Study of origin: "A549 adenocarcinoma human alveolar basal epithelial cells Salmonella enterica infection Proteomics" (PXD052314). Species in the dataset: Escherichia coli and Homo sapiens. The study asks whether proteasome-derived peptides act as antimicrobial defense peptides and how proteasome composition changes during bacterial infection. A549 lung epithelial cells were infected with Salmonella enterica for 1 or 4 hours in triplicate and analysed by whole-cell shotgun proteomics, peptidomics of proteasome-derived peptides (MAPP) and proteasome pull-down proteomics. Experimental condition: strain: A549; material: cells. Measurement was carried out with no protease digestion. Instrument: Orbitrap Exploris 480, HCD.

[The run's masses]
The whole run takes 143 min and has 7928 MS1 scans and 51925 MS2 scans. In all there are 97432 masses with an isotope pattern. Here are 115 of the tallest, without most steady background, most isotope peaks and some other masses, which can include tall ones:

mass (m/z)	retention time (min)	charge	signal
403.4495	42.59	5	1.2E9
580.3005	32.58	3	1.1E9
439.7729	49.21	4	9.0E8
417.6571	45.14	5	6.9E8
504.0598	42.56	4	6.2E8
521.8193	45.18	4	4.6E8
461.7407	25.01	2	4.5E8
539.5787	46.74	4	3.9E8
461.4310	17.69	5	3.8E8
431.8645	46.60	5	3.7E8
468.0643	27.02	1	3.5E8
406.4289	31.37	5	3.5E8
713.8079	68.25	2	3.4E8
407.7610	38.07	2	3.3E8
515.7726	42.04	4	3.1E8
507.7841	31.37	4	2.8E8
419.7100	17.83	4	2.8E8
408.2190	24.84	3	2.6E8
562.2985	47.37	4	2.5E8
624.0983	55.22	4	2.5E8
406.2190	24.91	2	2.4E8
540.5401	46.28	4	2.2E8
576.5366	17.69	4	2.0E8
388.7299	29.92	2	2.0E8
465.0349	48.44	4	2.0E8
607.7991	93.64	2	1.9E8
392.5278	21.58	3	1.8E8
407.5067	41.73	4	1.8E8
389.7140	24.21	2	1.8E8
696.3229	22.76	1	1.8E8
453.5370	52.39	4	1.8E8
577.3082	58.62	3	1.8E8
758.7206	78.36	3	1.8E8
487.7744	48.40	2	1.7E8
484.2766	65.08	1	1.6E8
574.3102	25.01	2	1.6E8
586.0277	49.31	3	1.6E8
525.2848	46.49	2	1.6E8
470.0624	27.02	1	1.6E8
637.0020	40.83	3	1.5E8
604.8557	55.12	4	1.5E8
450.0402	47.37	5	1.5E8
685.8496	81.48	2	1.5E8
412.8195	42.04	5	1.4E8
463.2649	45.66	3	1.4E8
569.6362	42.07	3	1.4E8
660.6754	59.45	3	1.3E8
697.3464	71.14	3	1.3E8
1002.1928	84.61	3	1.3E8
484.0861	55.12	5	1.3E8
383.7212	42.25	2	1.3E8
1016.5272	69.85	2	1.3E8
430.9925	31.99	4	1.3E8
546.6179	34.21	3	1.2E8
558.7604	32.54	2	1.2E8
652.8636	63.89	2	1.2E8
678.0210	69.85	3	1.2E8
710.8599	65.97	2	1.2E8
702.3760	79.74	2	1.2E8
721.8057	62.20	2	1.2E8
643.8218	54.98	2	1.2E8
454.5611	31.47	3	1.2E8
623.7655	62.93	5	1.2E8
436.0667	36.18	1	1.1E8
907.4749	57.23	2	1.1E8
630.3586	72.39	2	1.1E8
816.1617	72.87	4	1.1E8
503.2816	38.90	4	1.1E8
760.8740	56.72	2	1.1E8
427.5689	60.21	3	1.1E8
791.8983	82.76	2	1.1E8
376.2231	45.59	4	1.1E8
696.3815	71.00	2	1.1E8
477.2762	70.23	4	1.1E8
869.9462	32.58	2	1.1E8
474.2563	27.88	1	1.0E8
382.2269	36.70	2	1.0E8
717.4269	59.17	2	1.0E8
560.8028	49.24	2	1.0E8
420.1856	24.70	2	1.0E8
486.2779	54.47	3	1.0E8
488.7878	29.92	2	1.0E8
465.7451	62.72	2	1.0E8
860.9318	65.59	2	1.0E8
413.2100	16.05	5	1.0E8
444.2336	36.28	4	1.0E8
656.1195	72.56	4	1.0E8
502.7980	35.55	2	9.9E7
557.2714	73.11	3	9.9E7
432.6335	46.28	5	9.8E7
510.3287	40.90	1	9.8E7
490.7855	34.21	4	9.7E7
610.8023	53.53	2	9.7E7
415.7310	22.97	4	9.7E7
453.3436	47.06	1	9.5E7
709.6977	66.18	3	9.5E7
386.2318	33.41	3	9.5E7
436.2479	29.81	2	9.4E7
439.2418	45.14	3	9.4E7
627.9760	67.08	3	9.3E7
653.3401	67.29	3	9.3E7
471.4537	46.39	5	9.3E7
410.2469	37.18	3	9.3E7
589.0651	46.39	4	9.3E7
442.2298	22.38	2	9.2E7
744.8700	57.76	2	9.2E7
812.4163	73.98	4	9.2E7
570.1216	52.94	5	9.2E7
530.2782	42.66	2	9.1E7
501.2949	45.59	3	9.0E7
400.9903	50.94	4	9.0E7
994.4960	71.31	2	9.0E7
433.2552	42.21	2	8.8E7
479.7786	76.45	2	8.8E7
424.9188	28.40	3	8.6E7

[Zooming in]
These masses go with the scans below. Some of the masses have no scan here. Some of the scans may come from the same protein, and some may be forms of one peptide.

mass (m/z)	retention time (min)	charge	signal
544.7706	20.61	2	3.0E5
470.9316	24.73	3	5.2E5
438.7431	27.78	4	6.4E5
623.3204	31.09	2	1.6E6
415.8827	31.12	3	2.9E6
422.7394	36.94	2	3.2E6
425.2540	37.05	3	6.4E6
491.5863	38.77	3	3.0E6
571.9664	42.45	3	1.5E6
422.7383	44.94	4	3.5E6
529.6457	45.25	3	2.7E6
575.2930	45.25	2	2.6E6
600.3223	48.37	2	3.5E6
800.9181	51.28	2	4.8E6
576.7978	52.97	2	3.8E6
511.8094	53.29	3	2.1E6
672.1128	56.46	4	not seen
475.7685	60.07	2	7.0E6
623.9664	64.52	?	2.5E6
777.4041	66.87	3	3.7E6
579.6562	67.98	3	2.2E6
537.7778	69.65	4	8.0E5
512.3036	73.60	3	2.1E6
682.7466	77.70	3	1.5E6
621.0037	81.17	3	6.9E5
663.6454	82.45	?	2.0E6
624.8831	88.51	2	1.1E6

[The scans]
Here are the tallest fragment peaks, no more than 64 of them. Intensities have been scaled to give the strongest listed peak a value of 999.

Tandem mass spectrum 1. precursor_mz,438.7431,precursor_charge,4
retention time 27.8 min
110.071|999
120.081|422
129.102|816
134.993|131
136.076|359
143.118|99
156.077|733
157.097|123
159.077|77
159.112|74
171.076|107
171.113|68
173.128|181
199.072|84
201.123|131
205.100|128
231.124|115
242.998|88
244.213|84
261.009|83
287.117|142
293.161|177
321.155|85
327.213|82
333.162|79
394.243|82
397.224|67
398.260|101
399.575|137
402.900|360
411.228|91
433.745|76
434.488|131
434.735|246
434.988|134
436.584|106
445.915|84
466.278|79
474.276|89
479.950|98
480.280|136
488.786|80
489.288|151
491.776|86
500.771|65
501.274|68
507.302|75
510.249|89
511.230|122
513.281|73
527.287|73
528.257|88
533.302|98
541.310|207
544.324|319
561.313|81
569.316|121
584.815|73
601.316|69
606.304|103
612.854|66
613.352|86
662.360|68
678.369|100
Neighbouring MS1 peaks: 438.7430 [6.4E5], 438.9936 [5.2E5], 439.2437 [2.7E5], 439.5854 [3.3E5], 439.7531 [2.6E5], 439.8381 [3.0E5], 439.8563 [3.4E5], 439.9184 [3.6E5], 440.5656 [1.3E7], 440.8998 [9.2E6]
Ranking:
1) RGLAYLREKHQIMH (confident)
Peak assignments:
* 156.077 = y1
* 287.117 = y2
* 528.257 = y4
* 333.162 = y5^2+
* 327.213 = b3
* 561.313 = b5
* 480.280 = b8^2+
* 544.324 = b9^2+
* 612.854 = b10^2+
* 489.288 = b12^3+
* 510.249 = y4-H2O
* 511.230 = y4-NH3
* 434.488 = prec-NH3^4+
* 507.302 = int(KHQI)
* 110.071 = imm. H
* 136.076 = imm. Y
* 434.735 = prec-NH3^4+ isotope
* 434.988 = prec-NH3^4+ 2nd isotope
* 613.352 = b10^2+ isotope

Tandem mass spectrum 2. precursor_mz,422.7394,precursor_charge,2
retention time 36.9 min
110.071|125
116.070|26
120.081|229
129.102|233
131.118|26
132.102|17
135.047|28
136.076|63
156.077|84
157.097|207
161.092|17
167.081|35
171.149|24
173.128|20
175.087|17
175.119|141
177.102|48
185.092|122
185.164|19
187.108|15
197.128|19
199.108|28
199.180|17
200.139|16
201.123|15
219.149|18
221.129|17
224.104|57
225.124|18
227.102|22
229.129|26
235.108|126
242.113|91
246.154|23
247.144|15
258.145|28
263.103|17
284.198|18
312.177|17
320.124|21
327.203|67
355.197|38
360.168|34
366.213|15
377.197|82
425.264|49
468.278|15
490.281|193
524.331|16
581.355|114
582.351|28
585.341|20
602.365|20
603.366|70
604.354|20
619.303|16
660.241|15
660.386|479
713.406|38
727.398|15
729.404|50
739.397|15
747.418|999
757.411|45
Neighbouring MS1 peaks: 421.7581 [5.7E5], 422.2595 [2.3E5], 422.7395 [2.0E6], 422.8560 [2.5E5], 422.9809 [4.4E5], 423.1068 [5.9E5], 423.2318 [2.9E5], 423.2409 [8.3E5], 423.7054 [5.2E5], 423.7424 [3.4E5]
Ranking:
1) PSGLIMAR (confident)
Peak assignments:
* 175.119 = y1
* 246.154 = y2
* 377.197 = y3
* 490.281 = y4
* 603.366 = y5
* 660.386 = y6
* 747.418 = y7
* 185.092 = b2
* 242.113 = b3
* 355.197 = b4
* 468.278 = b5
* 229.129 = y2-NH3
* 360.168 = y3-NH3
* 729.404 = y7-H2O
* 167.081 = b2-H2O
* 224.104 = b3-H2O
* 157.097 = a2
* 327.203 = a4
* 258.145 = int(SGL)
* 284.198 = int(GLI)

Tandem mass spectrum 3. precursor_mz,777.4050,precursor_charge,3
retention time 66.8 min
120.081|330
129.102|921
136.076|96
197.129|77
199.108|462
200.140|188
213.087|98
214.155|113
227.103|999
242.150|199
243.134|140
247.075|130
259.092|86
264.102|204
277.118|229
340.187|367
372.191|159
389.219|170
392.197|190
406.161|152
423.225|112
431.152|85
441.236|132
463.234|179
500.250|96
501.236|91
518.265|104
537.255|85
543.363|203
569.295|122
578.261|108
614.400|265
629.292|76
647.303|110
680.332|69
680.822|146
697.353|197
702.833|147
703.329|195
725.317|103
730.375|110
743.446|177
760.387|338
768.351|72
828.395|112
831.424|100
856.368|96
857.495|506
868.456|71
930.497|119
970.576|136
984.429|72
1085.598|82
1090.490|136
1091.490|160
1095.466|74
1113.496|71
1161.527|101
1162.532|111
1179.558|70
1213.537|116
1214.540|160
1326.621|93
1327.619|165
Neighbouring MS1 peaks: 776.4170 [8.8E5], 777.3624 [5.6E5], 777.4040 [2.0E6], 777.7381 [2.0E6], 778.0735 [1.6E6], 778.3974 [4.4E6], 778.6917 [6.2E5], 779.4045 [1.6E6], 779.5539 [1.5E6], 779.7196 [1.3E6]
Ranking:
1) PDFKELTVSNNDINEAGVRVL (confident)
Peak assignments:
* 543.363 = y5
* 614.400 = y6
* 743.446 = y7
* 857.495 = y8
* 970.576 = y9
* 1085.598 = y10
* 213.087 = b2
* 730.375 = b6
* 831.424 = b7
* 930.497 = b8
* 680.822 = b12^2+
* 431.152 = int(SNND)
* 120.081 = imm. F

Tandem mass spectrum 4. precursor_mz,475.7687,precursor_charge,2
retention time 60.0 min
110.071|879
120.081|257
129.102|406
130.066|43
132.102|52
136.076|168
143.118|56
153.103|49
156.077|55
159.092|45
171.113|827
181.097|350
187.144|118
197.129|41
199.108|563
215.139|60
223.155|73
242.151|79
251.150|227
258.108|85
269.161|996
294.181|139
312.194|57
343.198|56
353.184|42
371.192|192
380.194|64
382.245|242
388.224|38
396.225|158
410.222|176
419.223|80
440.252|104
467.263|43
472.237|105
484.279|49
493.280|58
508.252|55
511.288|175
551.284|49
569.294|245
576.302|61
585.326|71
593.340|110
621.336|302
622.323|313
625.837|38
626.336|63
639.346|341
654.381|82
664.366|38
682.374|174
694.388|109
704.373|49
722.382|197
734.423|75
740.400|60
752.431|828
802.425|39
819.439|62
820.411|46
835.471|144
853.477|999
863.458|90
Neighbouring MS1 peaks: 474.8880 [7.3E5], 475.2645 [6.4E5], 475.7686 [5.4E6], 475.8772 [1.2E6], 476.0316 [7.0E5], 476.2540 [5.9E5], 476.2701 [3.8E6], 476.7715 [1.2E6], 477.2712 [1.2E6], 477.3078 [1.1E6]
Ranking:
1) PTLQELHL (confident)
Peak assignments:
* 132.102 = y1
* 269.161 = y2
* 382.245 = y3
* 511.288 = y4
* 639.346 = y5
* 752.431 = y6
* 853.477 = y7
* 199.108 = b2
* 312.194 = b3
* 440.252 = b4
* 569.294 = b5
* 682.374 = b6
* 819.439 = b7
* 410.222 = b7^2+
* 251.150 = y2-H2O
* 493.280 = y4-H2O
* 621.336 = y5-H2O
* 622.323 = y5-NH3
* 734.423 = y6-H2O
* 835.471 = y7-H2O
* 181.097 = b2-H2O
* 294.181 = b3-H2O
* 551.284 = b5-H2O
* 664.366 = b6-H2O
* 171.113 = a2
* 654.381 = a6
* 187.144 = int(TL-CO)
* 197.129 = int(TL-H2O)
* 215.139 = int(TL)
* 242.151 = int(LQ)
* 258.108 = int(QE)
* 343.198 = int(TLQ)
* 353.184 = int(LQE-H2O)
* 371.192 = int(LQE)
* 380.194 = int(ELH)
* 472.237 = int(TLQE)
* 484.279 = int(LQEL)
* 508.252 = int(QELH)
* 110.071 = imm. H

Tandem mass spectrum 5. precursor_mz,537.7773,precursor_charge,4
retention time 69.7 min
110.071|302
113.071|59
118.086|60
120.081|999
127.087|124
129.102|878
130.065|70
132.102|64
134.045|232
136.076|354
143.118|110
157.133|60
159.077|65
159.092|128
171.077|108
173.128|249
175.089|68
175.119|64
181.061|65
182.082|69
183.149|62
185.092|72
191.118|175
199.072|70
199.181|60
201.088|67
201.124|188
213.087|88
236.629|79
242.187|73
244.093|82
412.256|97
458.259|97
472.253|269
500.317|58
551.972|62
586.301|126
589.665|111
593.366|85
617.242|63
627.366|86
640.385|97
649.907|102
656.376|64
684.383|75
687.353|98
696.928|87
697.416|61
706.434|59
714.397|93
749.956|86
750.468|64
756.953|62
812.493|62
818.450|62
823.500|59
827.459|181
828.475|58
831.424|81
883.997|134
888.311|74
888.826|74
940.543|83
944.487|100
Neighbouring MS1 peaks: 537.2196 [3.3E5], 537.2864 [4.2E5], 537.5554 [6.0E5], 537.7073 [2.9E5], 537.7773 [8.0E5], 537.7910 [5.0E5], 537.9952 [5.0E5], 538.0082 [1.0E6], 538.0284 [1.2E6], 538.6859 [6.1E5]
Ranking:
1) PDFQEFVNKCLIKNPAER (probable)
Peak assignments:
* 175.119 = y1
* 472.253 = y4
* 236.629 = y4^2+
* 586.301 = y5
* 714.397 = y6
* 827.459 = y7
* 940.543 = y8
* 213.087 = b2
* 684.383 = y12-NH3^2+
* 185.092 = a2
* 120.081 = imm. F

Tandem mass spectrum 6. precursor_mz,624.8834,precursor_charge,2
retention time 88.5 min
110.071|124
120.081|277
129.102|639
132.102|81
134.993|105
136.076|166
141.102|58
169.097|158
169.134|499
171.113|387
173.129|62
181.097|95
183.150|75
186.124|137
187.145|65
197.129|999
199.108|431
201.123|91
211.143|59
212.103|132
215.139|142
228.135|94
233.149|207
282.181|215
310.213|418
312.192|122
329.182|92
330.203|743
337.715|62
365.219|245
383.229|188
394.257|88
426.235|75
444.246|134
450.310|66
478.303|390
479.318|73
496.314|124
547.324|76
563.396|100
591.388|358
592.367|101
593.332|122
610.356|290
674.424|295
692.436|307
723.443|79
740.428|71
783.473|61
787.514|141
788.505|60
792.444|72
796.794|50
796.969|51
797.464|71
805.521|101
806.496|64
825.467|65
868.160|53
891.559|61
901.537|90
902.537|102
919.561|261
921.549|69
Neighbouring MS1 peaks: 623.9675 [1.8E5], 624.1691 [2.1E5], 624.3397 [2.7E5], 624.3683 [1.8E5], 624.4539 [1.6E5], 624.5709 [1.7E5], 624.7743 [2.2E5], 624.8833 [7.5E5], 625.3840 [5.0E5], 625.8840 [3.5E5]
Ranking:
1) PVLPALTINPTI (confident)
Peak assignments:
* 132.102 = y1
* 233.149 = y2
* 330.203 = y3
* 444.246 = y4
* 197.129 = b2
* 310.213 = b3
* 478.303 = b5
* 591.388 = b6
* 692.436 = b7
* 805.521 = b8
* 919.561 = b9
* 215.139 = y2-H2O
* 312.192 = y3-H2O
* 426.235 = y4-H2O
* 825.467 = y8-NH3
* 921.549 = y9-H2O
* 674.424 = b7-H2O
* 787.514 = b8-H2O
* 902.537 = b9-NH3
* 169.134 = a2
* 450.310 = a5
* 563.396 = a6
* 141.102 = int(PA-CO)
* 169.097 = int(PA)
* 171.113 = int(PT-CO)
* 181.097 = int(PT-H2O)
* 183.150 = int(LP-CO)
* 199.108 = int(PT)
* 211.143 = int(LP)
* 212.103 = int(NP)
* 228.135 = int(IN)
* 282.181 = int(LPA)
* 329.182 = int(TIN)
* 383.229 = int(PALT)
* 496.314 = int(PALTI)
* 610.356 = int(PALTIN)

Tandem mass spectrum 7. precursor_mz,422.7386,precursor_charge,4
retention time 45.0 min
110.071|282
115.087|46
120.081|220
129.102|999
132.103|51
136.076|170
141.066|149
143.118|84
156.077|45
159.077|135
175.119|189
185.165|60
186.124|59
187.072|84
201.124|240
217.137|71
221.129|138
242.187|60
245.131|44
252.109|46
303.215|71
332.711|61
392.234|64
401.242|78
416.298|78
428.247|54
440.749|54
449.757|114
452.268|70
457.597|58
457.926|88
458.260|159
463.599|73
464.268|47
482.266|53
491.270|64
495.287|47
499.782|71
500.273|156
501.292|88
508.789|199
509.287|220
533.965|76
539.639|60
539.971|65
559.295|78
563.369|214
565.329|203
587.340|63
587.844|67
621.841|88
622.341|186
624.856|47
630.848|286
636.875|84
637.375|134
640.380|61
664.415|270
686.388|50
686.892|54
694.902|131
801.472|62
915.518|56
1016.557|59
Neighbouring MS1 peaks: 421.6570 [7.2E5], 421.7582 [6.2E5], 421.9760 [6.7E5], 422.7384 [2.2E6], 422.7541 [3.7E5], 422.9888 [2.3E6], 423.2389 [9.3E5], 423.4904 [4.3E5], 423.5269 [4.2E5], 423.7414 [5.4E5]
Ranking:
1) ADLKMLTNHTFIKR (confident)
Peak assignments:
* 175.119 = y1
* 303.215 = y2
* 416.298 = y3
* 563.369 = y4
* 664.415 = y5
* 332.711 = y5^2+
* 801.472 = y6
* 401.242 = y6^2+
* 915.518 = y7
* 458.260 = y7^2+
* 1016.557 = y8
* 508.789 = y8^2+
* 565.329 = y9^2+
* 630.848 = y10^2+
* 694.902 = y11^2+
* 463.599 = y11^3+
* 501.292 = y12^3+
* 539.639 = y13^3+
* 187.072 = b2
* 428.247 = b4
* 559.295 = b5
* 392.234 = y6-H2O^2+
* 449.757 = y7-NH3^2+
* 499.782 = y8-H2O^2+
* 500.273 = y8-NH3^2+
* 621.841 = y10-H2O^2+
* 622.341 = y10-NH3^2+
* 686.388 = y11-NH3^2+
* 159.077 = a2
* 217.137 = int(ML-CO)
* 242.187 = int(LK)
* 245.131 = int(ML)
* 252.109 = int(NH)
* 110.071 = imm. H
* 120.081 = imm. F
* 509.287 = y8^2+ isotope
* 539.971 = y13^3+ isotope
* 686.892 = y11-NH3^2+ isotope

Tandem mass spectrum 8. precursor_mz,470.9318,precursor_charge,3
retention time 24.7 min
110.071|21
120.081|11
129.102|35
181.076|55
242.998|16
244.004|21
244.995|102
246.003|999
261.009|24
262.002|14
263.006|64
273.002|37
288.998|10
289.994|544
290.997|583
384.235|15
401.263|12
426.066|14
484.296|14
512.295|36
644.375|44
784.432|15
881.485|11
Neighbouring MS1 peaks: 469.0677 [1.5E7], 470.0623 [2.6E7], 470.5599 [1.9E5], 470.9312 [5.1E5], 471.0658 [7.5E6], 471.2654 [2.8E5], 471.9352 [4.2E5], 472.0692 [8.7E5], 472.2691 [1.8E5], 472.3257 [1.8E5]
Ranking:
1) RLNQPGTPTRTAV (probable)
Peak assignments:
* 644.375 = y6
* 384.235 = b3
* 512.295 = b4
* 784.432 = y8-H2O
* 881.485 = y9-H2O
* 484.296 = a4

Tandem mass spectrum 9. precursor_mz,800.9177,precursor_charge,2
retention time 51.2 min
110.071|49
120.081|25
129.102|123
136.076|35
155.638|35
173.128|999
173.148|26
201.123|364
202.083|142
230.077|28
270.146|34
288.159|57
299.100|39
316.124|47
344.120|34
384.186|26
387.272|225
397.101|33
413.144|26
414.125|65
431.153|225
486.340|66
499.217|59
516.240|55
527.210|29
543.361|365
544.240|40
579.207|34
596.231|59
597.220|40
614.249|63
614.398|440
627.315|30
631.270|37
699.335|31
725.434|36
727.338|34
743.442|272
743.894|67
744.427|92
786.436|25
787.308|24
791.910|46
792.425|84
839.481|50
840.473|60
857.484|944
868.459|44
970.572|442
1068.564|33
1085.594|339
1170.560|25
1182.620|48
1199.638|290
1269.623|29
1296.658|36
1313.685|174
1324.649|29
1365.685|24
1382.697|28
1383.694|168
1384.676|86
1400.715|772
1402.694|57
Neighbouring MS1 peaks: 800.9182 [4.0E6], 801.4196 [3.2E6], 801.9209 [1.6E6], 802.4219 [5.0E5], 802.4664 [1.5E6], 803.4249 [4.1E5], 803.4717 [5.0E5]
Against scan 3, this peptide measures about 729.37 Da lighter. Recurring here: that scan's y5, y6, y7, y8, y9 and y10. Moved by the same mass: scan 3's b8 to 201.123 (b2 here).
Ranking:
1) TVSNNDINEAGVRVL (confident)
Peak assignments:
* 387.272 = y3
* 486.340 = y4
* 543.361 = y5
* 614.398 = y6
* 743.442 = y7
* 857.484 = y8
* 970.572 = y9
* 1085.594 = y10
* 1199.638 = y11
* 1313.685 = y12
* 1400.715 = y13
* 201.123 = b2
* 288.159 = b3
* 516.240 = b5
* 631.270 = b6
* 725.434 = y7-H2O
* 839.481 = y8-H2O
* 1068.564 = y10-NH3
* 1182.620 = y11-NH3
* 1296.658 = y12-NH3
* 1382.697 = y13-H2O
* 1383.694 = y13-NH3
* 270.146 = b3-H2O
* 384.186 = b4-H2O
* 499.217 = b5-NH3
* 173.128 = a2
* 791.910 = prec-H2O^2+
* 202.083 = int(SN)
* 230.077 = int(ND)
* 316.124 = int(SNN)
* 344.120 = int(NND)
* 431.153 = int(SNND)

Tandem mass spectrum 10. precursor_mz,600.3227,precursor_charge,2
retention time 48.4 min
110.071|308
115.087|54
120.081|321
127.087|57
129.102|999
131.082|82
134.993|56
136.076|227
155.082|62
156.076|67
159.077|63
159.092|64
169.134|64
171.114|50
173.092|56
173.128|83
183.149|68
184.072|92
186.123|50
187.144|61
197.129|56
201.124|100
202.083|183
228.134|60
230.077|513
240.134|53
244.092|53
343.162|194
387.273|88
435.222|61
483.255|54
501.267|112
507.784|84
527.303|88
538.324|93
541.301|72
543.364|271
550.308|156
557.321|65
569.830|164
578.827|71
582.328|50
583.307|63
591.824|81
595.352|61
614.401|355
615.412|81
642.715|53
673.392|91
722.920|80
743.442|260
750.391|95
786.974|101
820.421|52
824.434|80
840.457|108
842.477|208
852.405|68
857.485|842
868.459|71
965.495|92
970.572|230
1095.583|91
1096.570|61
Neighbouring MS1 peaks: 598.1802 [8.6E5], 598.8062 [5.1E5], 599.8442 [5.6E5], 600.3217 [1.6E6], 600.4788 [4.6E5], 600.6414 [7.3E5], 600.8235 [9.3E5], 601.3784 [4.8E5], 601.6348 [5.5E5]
Relative to scan 9, this peptide measures about 401.19 Da lighter. Recurring here: that scan's y3, y5, y6, y7, y8 and y9. Moved by the same mass: scan 9's b6 to 230.077 (b2 here).
Ranking:
1) NDINEAGVRVL (confident)
Peak assignments:
* 387.273 = y3
* 543.364 = y5
* 614.401 = y6
* 743.442 = y7
* 857.485 = y8
* 970.572 = y9
* 230.077 = b2
* 343.162 = b3
* 840.457 = y8-NH3
* 202.083 = a2
* 228.134 = int(AGV)

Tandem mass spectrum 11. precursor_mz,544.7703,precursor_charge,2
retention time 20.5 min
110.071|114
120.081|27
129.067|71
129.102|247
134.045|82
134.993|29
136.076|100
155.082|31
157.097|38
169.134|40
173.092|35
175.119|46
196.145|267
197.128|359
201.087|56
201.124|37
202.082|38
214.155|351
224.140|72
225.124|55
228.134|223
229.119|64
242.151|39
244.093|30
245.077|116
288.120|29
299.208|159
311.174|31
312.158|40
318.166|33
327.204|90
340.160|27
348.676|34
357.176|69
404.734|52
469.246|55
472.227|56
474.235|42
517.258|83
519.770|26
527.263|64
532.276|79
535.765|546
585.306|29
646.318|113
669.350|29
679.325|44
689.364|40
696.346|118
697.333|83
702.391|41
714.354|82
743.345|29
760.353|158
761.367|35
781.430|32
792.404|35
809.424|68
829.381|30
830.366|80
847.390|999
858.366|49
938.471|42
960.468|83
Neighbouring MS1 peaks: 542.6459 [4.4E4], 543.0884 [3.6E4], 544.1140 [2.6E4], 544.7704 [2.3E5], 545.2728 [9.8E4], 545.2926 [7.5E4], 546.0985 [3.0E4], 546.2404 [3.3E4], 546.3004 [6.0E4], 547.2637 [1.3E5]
Ranking:
1) QISNNRLED (confident)
Peak assignments:
* 134.045 = y1
* 532.276 = y4
* 646.318 = y5
* 760.353 = y6
* 847.390 = y7
* 960.468 = y8
* 242.151 = b2
* 245.077 = y2-H2O
* 743.345 = y6-NH3
* 829.381 = y7-H2O
* 830.366 = y7-NH3
* 472.227 = y8-NH3^2+
* 224.140 = b2-H2O
* 225.124 = b2-NH3
* 311.174 = b3-H2O
* 312.158 = b3-NH3
* 696.346 = b6-NH3
* 348.676 = b6-NH3^2+
* 809.424 = b7-NH3
* 938.471 = b8-NH3
* 469.246 = b8-H2O^2+
* 214.155 = a2
* 535.765 = prec-H2O^2+
* 201.124 = int(IS)
* 202.082 = int(SN)

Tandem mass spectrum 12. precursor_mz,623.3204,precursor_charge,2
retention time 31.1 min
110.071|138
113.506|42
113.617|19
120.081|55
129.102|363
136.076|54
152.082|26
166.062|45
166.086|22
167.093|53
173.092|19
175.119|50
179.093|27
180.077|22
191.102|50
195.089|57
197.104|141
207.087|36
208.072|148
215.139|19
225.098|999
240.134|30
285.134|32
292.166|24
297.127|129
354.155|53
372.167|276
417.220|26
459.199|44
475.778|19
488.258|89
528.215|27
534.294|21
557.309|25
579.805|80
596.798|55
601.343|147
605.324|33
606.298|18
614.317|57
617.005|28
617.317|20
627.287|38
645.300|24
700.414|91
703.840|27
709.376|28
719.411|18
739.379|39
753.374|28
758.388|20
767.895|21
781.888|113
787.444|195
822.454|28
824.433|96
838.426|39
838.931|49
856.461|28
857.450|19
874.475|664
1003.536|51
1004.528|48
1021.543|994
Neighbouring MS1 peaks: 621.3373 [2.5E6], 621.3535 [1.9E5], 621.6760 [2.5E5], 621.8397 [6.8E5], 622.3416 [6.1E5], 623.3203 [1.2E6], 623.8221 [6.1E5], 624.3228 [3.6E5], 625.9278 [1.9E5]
Ranking:
1) SHFSSVLAQNR (confident)
Peak assignments:
* 175.119 = y1
* 417.220 = y3
* 488.258 = y4
* 601.343 = y5
* 700.414 = y6
* 787.444 = y7
* 874.475 = y8
* 1021.543 = y9
* 579.805 = y10^2+
* 225.098 = b2
* 372.167 = b3
* 459.199 = b4
* 645.300 = b6
* 758.388 = b7
* 856.461 = y8-H2O
* 857.450 = y8-NH3
* 1003.536 = y9-H2O
* 207.087 = b2-H2O
* 354.155 = b3-H2O
* 627.287 = b6-H2O
* 197.104 = a2
* 614.317 = prec-H2O^2+
* 285.134 = int(HF)
* 110.071 = imm. H
* 120.081 = imm. F

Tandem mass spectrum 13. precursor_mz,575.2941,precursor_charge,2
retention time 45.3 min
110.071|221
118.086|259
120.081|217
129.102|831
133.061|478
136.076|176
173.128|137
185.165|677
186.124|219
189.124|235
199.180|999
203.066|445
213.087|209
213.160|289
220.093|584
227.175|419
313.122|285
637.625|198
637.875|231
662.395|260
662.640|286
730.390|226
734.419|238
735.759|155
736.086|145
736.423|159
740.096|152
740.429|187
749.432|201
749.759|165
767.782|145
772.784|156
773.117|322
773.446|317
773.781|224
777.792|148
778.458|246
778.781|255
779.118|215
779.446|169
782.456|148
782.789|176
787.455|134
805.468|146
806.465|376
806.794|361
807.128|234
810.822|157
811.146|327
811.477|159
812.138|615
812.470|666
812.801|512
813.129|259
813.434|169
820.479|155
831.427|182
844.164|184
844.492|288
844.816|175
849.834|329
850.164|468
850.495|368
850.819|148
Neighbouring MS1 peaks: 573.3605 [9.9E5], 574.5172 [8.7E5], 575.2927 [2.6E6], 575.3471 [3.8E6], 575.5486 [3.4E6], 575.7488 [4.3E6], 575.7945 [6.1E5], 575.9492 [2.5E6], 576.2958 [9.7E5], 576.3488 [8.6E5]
Ranking:
1) PDFKELTVSN (probable)
Peak assignments:
* 133.061 = y1
* 220.093 = y2
* 213.087 = b2
* 831.427 = b7
* 203.066 = y2-NH3
* 120.081 = imm. F

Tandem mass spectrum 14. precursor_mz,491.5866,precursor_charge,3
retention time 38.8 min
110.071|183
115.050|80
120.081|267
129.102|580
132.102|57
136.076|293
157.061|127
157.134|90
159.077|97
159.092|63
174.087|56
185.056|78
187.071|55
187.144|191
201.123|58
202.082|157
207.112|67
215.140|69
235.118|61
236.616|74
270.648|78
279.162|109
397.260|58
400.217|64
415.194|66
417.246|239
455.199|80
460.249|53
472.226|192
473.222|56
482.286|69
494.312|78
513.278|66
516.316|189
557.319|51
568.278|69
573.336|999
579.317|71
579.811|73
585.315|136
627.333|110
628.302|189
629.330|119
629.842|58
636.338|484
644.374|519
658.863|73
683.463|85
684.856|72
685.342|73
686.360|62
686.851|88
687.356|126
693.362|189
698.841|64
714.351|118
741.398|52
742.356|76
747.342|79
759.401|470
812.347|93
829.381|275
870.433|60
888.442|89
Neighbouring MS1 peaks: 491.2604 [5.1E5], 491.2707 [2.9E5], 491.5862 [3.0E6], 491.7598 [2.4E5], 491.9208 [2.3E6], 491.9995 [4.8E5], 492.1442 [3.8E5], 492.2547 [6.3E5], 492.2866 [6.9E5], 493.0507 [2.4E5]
Ranking:
1) SNNRLEDAGVREL (confident)
Peak assignments:
* 132.102 = y1
* 417.246 = y3
* 516.316 = y4
* 573.336 = y5
* 644.374 = y6
* 759.401 = y7
* 888.442 = y8
* 579.317 = y10^2+
* 636.338 = y11^2+
* 693.362 = y12^2+
* 202.082 = b2
* 472.226 = b4
* 236.616 = b4^2+
* 585.315 = b5
* 714.351 = b6
* 829.381 = b7
* 415.194 = b7^2+
* 400.217 = y3-NH3
* 870.433 = y8-H2O
* 627.333 = y11-H2O^2+
* 185.056 = b2-NH3
* 455.199 = b4-NH3
* 812.347 = b7-NH3
* 174.087 = a2
* 557.319 = a5
* 686.360 = a6
* 159.077 = int(DA-CO)
* 187.071 = int(DA)
* 513.278 = int(NRLE)

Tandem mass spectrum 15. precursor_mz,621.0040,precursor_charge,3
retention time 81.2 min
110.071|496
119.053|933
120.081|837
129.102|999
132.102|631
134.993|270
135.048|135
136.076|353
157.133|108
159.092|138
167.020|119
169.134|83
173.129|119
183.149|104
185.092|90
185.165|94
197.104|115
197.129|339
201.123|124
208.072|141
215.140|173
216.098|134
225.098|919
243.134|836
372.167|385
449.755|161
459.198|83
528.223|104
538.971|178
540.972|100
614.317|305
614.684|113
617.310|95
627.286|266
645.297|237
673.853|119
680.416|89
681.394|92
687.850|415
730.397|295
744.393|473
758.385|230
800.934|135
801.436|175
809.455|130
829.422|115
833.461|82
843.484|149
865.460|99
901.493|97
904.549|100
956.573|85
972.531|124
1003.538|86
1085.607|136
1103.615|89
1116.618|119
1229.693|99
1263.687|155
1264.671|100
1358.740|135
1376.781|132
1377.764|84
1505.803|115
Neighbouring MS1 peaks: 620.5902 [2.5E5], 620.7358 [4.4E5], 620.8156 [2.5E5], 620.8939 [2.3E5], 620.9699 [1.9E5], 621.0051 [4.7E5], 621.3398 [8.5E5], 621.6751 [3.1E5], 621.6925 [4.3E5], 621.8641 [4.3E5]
Against scan 12, this peptide measures about 615.36 Da heavier. Recurring here: scan 12's b2, b3, b4, b6 and b7. Shifted by that mass: scan 12's y4 to 1103.615 (y9 here).
Ranking:
1) SHFSSVLAQNRFLLEL (confident)
Peak assignments:
* 132.102 = y1
* 1103.615 = y9
* 225.098 = b2
* 372.167 = b3
* 459.198 = b4
* 645.297 = b6
* 758.385 = b7
* 829.422 = b8
* 614.317 = b11^2+
* 687.850 = b12^2+
* 744.393 = b13^2+
* 800.934 = b14^2+
* 865.460 = b15^2+
* 243.134 = y2-H2O
* 1085.607 = y9-H2O
* 528.223 = b5-H2O
* 627.286 = b6-H2O
* 197.104 = a2
* 110.071 = imm. H
* 120.081 = imm. F
* 801.436 = b14^2+ isotope

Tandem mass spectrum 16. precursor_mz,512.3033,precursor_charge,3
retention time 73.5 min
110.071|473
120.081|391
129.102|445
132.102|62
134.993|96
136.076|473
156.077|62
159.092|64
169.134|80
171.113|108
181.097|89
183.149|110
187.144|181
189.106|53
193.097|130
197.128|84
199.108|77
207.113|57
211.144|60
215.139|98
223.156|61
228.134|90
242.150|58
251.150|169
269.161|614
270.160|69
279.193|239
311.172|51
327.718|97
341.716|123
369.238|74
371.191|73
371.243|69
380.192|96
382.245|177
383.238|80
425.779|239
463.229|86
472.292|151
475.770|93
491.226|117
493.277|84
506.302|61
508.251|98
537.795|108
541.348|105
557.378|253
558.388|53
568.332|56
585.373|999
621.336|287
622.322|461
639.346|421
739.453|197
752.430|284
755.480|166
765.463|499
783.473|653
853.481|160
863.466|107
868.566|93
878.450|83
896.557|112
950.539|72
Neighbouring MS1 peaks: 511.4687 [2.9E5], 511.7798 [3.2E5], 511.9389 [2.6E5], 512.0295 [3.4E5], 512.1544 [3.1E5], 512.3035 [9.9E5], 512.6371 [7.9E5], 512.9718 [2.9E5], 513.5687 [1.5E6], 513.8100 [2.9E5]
Relative to scan 4, this peptide measures about 584.37 Da heavier. Recurring here: scan 4's y1, y2, y3, y5, y6 and y7. Moved by the same mass: scan 4's b2 to 783.473 (b7 here), b3 to 896.557 (b8 here).
Ranking:
1) TLRTLPTLQELHL (confident)
Peak assignments:
* 132.102 = y1
* 269.161 = y2
* 382.245 = y3
* 639.346 = y5
* 752.430 = y6
* 853.481 = y7
* 950.539 = y8
* 475.770 = y8^2+
* 215.139 = b2
* 371.243 = b3
* 472.292 = b4
* 585.373 = b5
* 341.716 = b6^2+
* 783.473 = b7
* 896.557 = b8
* 251.150 = y2-H2O
* 493.277 = y4-H2O
* 621.336 = y5-H2O
* 622.322 = y5-NH3
* 311.172 = y5-H2O^2+
* 197.128 = b2-H2O
* 228.134 = b4-NH3^2+
* 765.463 = b7-H2O
* 383.238 = b7-H2O^2+
* 568.332 = b10-H2O^2+
* 187.144 = a2
* 557.378 = a5
* 755.480 = a7
* 868.566 = a8
* 506.302 = prec-H2O^3+
* 171.113 = int(PT-CO)
* 181.097 = int(PT-H2O)
* 183.149 = int(LP-CO)
* 199.108 = int(PT)
* 211.144 = int(LP)
* 242.150 = int(LQ)
* 371.191 = int(LQE)
* 380.192 = int(ELH)
* 508.251 = int(QELH)
* 110.071 = imm. H

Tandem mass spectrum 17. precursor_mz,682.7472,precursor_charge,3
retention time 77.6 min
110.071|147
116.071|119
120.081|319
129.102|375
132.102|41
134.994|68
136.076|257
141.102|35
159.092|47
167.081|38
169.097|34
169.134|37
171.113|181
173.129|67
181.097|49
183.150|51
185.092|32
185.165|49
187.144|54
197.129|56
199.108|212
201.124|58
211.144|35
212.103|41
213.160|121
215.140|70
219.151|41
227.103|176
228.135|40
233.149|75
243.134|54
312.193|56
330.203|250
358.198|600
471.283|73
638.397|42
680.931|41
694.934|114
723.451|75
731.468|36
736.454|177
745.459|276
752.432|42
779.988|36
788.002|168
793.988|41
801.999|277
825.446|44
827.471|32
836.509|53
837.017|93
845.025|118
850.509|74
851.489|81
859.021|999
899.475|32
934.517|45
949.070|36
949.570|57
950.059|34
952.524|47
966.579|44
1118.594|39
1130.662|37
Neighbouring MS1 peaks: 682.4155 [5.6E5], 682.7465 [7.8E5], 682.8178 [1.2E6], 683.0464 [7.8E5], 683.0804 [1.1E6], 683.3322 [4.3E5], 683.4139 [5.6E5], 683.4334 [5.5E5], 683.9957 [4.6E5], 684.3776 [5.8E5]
Relative to scan 6, the neutral mass is about 797.47 Da heavier. Recurring here: that scan's y1, y2 and y3.
Ranking:
1) (+42.01)-MLARRKPVLPALTINPTI (probable)
Peak assignments:
* 132.102 = y1
* 233.149 = y2
* 330.203 = y3
* 845.025 = y15^2+
* 638.397 = b11^2+
* 694.934 = b12^2+
* 745.459 = b13^2+
* 801.999 = b14^2+
* 859.021 = b15^2+
* 215.140 = y2-H2O
* 312.193 = y3-H2O
* 736.454 = b13-H2O^2+
* 850.509 = b15-NH3^2+
* 949.070 = b17-H2O^2+
* 949.570 = b17-H2O^2+ isotope

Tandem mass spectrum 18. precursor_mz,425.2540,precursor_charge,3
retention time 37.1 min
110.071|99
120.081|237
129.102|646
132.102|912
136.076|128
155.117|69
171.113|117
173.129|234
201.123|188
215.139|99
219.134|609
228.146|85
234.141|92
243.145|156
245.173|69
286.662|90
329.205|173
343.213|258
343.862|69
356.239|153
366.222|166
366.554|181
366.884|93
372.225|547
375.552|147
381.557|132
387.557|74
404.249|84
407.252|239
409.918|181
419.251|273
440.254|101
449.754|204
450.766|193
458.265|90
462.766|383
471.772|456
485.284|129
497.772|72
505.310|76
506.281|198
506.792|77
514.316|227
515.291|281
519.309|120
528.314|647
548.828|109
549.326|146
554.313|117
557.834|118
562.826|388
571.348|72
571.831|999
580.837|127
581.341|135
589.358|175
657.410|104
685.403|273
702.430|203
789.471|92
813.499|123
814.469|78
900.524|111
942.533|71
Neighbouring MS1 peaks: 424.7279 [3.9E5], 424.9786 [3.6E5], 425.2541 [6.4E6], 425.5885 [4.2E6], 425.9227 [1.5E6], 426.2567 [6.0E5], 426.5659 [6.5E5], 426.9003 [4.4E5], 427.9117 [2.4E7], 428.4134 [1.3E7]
Ranking:
1) RAKESLKELSL (confident)
Peak assignments:
* 132.102 = y1
* 219.134 = y2
* 589.358 = y5
* 789.471 = y7
* 228.146 = b2
* 356.239 = b3
* 485.284 = b4
* 243.145 = b4^2+
* 286.662 = b5^2+
* 685.403 = b6
* 813.499 = b7
* 407.252 = b7^2+
* 942.533 = b8
* 471.772 = b8^2+
* 528.314 = b9^2+
* 571.831 = b10^2+
* 201.123 = y2-H2O
* 571.348 = y5-H2O
* 343.213 = y6-NH3^2+
* 515.291 = y9-NH3^2+
* 234.141 = b4-H2O^2+
* 462.766 = b8-H2O^2+
* 519.309 = b9-H2O^2+
* 562.826 = b10-H2O^2+
* 419.251 = prec-H2O^3+
* 458.265 = int(KESL)

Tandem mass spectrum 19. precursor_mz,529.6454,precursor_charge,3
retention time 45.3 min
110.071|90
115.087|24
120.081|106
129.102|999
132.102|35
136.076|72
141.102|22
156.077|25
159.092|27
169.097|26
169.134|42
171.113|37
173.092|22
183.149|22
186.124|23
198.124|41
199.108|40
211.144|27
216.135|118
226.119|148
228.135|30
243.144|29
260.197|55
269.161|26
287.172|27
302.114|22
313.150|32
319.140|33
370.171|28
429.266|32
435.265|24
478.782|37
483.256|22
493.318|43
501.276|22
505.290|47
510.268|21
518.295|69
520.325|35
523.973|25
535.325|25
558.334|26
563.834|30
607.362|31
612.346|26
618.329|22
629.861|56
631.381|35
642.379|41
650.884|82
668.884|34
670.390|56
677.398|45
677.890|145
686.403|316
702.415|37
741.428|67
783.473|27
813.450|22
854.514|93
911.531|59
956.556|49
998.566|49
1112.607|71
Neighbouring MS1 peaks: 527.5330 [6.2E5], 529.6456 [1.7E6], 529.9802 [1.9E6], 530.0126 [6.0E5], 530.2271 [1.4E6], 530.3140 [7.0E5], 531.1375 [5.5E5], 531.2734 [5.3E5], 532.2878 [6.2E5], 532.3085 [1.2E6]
Ranking:
1) SKASLRELALGSNKL (confident)
Peak assignments:
* 132.102 = y1
* 260.197 = y2
* 518.295 = y5
* 631.381 = y6
* 702.415 = y7
* 607.362 = y11^2+
* 650.884 = y12^2+
* 686.403 = y13^2+
* 216.135 = b2
* 287.172 = b3
* 956.556 = b9
* 478.782 = b9^2+
* 535.325 = b10^2+
* 563.834 = b11^2+
* 677.398 = y13-H2O^2+
* 677.890 = y13-NH3^2+
* 198.124 = b2-H2O
* 199.108 = b2-NH3
* 269.161 = b3-H2O
* 523.973 = prec-NH3^3+

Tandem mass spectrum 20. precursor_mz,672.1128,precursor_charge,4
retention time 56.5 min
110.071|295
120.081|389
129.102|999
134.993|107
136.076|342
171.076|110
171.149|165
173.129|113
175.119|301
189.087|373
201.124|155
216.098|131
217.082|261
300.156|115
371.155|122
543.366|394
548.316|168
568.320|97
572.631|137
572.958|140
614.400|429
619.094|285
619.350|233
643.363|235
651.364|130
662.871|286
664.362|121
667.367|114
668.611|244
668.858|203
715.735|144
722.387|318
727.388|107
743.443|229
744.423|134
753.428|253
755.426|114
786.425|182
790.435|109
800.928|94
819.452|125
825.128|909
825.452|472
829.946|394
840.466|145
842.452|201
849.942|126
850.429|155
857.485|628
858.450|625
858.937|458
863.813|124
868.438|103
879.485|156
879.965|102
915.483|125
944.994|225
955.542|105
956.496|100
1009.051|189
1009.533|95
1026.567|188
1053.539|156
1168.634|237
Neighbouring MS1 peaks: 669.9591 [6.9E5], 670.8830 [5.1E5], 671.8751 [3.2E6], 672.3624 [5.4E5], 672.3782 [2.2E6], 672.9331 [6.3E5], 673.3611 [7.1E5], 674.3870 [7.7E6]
Against scan 3, this peptide measures about 355.23 Da heavier. Recurring here: that scan's y5, y6, y7 and y8. Moved by the same mass, divided by the ion's charge: scan 3's b2 to 568.320 (b5 here), b12^2+ to 858.450 (b15^2+ here).
Ranking:
1) RAKPDFKELTVSNNDINEAGVRVL (probable)
Peak assignments:
* 543.366 = y5
* 614.400 = y6
* 743.443 = y7
* 857.485 = y8
* 568.320 = b5
* 643.363 = b11^2+
* 800.928 = b14^2+
* 858.450 = b15^2+
* 572.631 = b15^3+
* 840.466 = y8-NH3
* 120.081 = imm. F

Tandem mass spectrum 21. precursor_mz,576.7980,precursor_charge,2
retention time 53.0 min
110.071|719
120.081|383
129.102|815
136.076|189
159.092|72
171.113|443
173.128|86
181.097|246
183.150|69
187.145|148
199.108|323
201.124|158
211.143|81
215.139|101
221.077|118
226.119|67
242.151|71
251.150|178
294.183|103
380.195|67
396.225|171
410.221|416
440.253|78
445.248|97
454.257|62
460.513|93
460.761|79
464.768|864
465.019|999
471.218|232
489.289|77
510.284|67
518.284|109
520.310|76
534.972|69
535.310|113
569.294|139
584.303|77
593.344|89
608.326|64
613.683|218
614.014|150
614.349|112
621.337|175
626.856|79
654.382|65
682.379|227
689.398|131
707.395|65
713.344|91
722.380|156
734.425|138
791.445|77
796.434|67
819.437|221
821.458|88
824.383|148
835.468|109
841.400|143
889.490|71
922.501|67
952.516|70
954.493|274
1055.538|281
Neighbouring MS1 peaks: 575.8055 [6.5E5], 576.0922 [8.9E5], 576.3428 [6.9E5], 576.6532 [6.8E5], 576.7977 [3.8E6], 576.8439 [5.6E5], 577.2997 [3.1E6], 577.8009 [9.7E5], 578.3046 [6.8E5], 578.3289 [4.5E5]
Compared with scan 4, this peptide measures about 202.06 Da heavier. Shared peaks include scan 4's b2, b4, b5, b6, b7 and b7^2+. Shifted by that mass: that scan's y2 to 471.218 (y4 here), y3 to 584.303 (y5 here), y4 to 713.344 (y6 here), y5 to 841.400 (y7 here), y6 to 954.493 (y8 here).
Ranking:
1) PTLQELHLSD (confident)
Peak assignments:
* 221.077 = y2
* 471.218 = y4
* 584.303 = y5
* 713.344 = y6
* 841.400 = y7
* 954.493 = y8
* 1055.538 = y9
* 199.108 = b2
* 440.253 = b4
* 569.294 = b5
* 682.379 = b6
* 819.437 = b7
* 410.221 = b7^2+
* 510.284 = b9^2+
* 824.383 = y7-NH3
* 181.097 = b2-H2O
* 294.183 = b3-H2O
* 171.113 = a2
* 654.382 = a6
* 791.445 = a7
* 380.195 = int(ELH)
* 110.071 = imm. H

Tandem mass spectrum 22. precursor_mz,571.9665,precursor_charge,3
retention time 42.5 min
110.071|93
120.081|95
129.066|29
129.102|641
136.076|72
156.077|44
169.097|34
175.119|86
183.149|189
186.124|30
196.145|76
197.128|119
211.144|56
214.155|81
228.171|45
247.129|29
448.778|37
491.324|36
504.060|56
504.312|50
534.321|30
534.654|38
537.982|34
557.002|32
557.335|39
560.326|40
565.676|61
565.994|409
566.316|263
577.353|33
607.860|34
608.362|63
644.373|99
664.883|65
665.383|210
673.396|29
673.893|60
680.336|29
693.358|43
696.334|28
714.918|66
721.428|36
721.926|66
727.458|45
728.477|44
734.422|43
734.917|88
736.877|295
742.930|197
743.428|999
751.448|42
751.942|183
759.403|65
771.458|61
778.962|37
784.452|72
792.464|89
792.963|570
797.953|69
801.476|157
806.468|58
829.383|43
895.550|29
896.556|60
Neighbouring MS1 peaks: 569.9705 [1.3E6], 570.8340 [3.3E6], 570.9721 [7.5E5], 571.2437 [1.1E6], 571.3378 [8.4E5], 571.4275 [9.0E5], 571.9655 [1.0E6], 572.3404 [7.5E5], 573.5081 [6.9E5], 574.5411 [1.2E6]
Compared with scan 14, the neutral mass is about 241.14 Da heavier. The peaks in common include that scan's y6, y7 and y12^2+.
Ranking:
1) QISNNRLEDAGVREL (probable)
Peak assignments:
* 644.373 = y6
* 759.403 = y7
* 693.358 = y12^2+
* 736.877 = y13^2+
* 696.334 = b6-NH3
* 214.155 = a2

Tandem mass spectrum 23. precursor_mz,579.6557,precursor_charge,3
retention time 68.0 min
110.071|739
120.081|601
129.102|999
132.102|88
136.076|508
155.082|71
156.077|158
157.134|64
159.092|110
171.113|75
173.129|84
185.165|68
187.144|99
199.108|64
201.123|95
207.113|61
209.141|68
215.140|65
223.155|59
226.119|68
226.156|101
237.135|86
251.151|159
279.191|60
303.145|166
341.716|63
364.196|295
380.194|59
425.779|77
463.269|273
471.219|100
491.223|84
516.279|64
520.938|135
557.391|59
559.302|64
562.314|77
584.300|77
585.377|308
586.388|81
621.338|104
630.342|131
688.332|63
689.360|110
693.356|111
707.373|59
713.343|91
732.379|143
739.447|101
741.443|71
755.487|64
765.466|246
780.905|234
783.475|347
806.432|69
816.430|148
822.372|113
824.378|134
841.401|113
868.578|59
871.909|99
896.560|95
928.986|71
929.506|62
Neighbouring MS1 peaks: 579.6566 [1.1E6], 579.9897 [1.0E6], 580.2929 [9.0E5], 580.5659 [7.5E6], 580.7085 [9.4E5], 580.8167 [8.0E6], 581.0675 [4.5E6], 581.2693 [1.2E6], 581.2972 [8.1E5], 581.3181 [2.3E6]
Against scan 16, this peptide measures about 202.06 Da heavier. Shared peaks include that scan's b2, b5, b6^2+, b7 and b8. Moved by the same mass: scan 16's y2 to 471.219 (y4 here), y3 to 584.300 (y5 here), y5 to 841.401 (y7 here).
Ranking:
1) TLRTLPTLQELHLSD (confident)
Peak assignments:
* 471.219 = y4
* 584.300 = y5
* 713.343 = y6
* 841.401 = y7
* 215.140 = b2
* 585.377 = b5
* 341.716 = b6^2+
* 783.475 = b7
* 896.560 = b8
* 824.378 = y7-NH3
* 765.466 = b7-H2O
* 187.144 = a2
* 380.194 = int(ELH)
* 110.071 = imm. H

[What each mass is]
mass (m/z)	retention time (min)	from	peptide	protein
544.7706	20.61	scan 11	QISNNRLED	RNH1
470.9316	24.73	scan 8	RLNQPGTPTRTAV	MAP2K2
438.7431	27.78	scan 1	RGLAYLREKHQIMH	MAP2K2
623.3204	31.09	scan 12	SHFSSVLAQNR	RNH1
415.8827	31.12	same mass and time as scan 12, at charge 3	SHFSSVLAQNR	RNH1
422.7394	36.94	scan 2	PSGLIMAR	MAP2K2
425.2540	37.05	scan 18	RAKESLKELSL	RNH1
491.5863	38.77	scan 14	SNNRLEDAGVREL	RNH1
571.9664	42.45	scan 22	QISNNRLEDAGVREL	RNH1
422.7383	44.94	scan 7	ADLKMLTNHTFIKR	MAP2K2
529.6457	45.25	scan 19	SKASLRELALGSNKL	RNH1
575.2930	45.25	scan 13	PDFKELTVSN	RNH1
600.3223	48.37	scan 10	NDINEAGVRVL	RNH1
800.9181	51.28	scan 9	TVSNNDINEAGVRVL	RNH1
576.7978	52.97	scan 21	PTLQELHLSD	RNH1
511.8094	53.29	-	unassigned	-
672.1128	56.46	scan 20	RAKPDFKELTVSNNDINEAGVRVL	RNH1
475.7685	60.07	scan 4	PTLQELHL	RNH1
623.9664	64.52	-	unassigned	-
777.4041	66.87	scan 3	PDFKELTVSNNDINEAGVRVL	RNH1
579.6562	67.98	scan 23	TLRTLPTLQELHLSD	RNH1
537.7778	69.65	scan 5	PDFQEFVNKCLIKNPAER	MAP2K2
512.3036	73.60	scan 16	TLRTLPTLQELHL	RNH1
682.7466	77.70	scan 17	(+42.01)-MLARRKPVLPALTINPTI	MAP2K2
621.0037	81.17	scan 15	SHFSSVLAQNRFLLEL	RNH1
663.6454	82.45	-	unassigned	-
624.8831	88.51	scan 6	PVLPALTINPTI	MAP2K2

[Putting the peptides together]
- Scans 1, 2, 5, 6, 7, 8 and 17: 7 peptides of Dual specificity mitogen-activated protein kinase kinase 2 (MAP2K2, P36507). These scans cover residues 1-18, 93-100, 179-192, 340-371 and 388-400 of its 400 residues.
- Scans 3, 4, 9, 10, 11, 12, 13, 14, 15, 16, 18, 19, 20, 21, 22 and 23: 16 peptides of Ribonuclease inhibitor (RNH1, P13489). These scans cover residues 108-122, 167-190, 225-239, 281-291 and 331-361 of its 461 residues.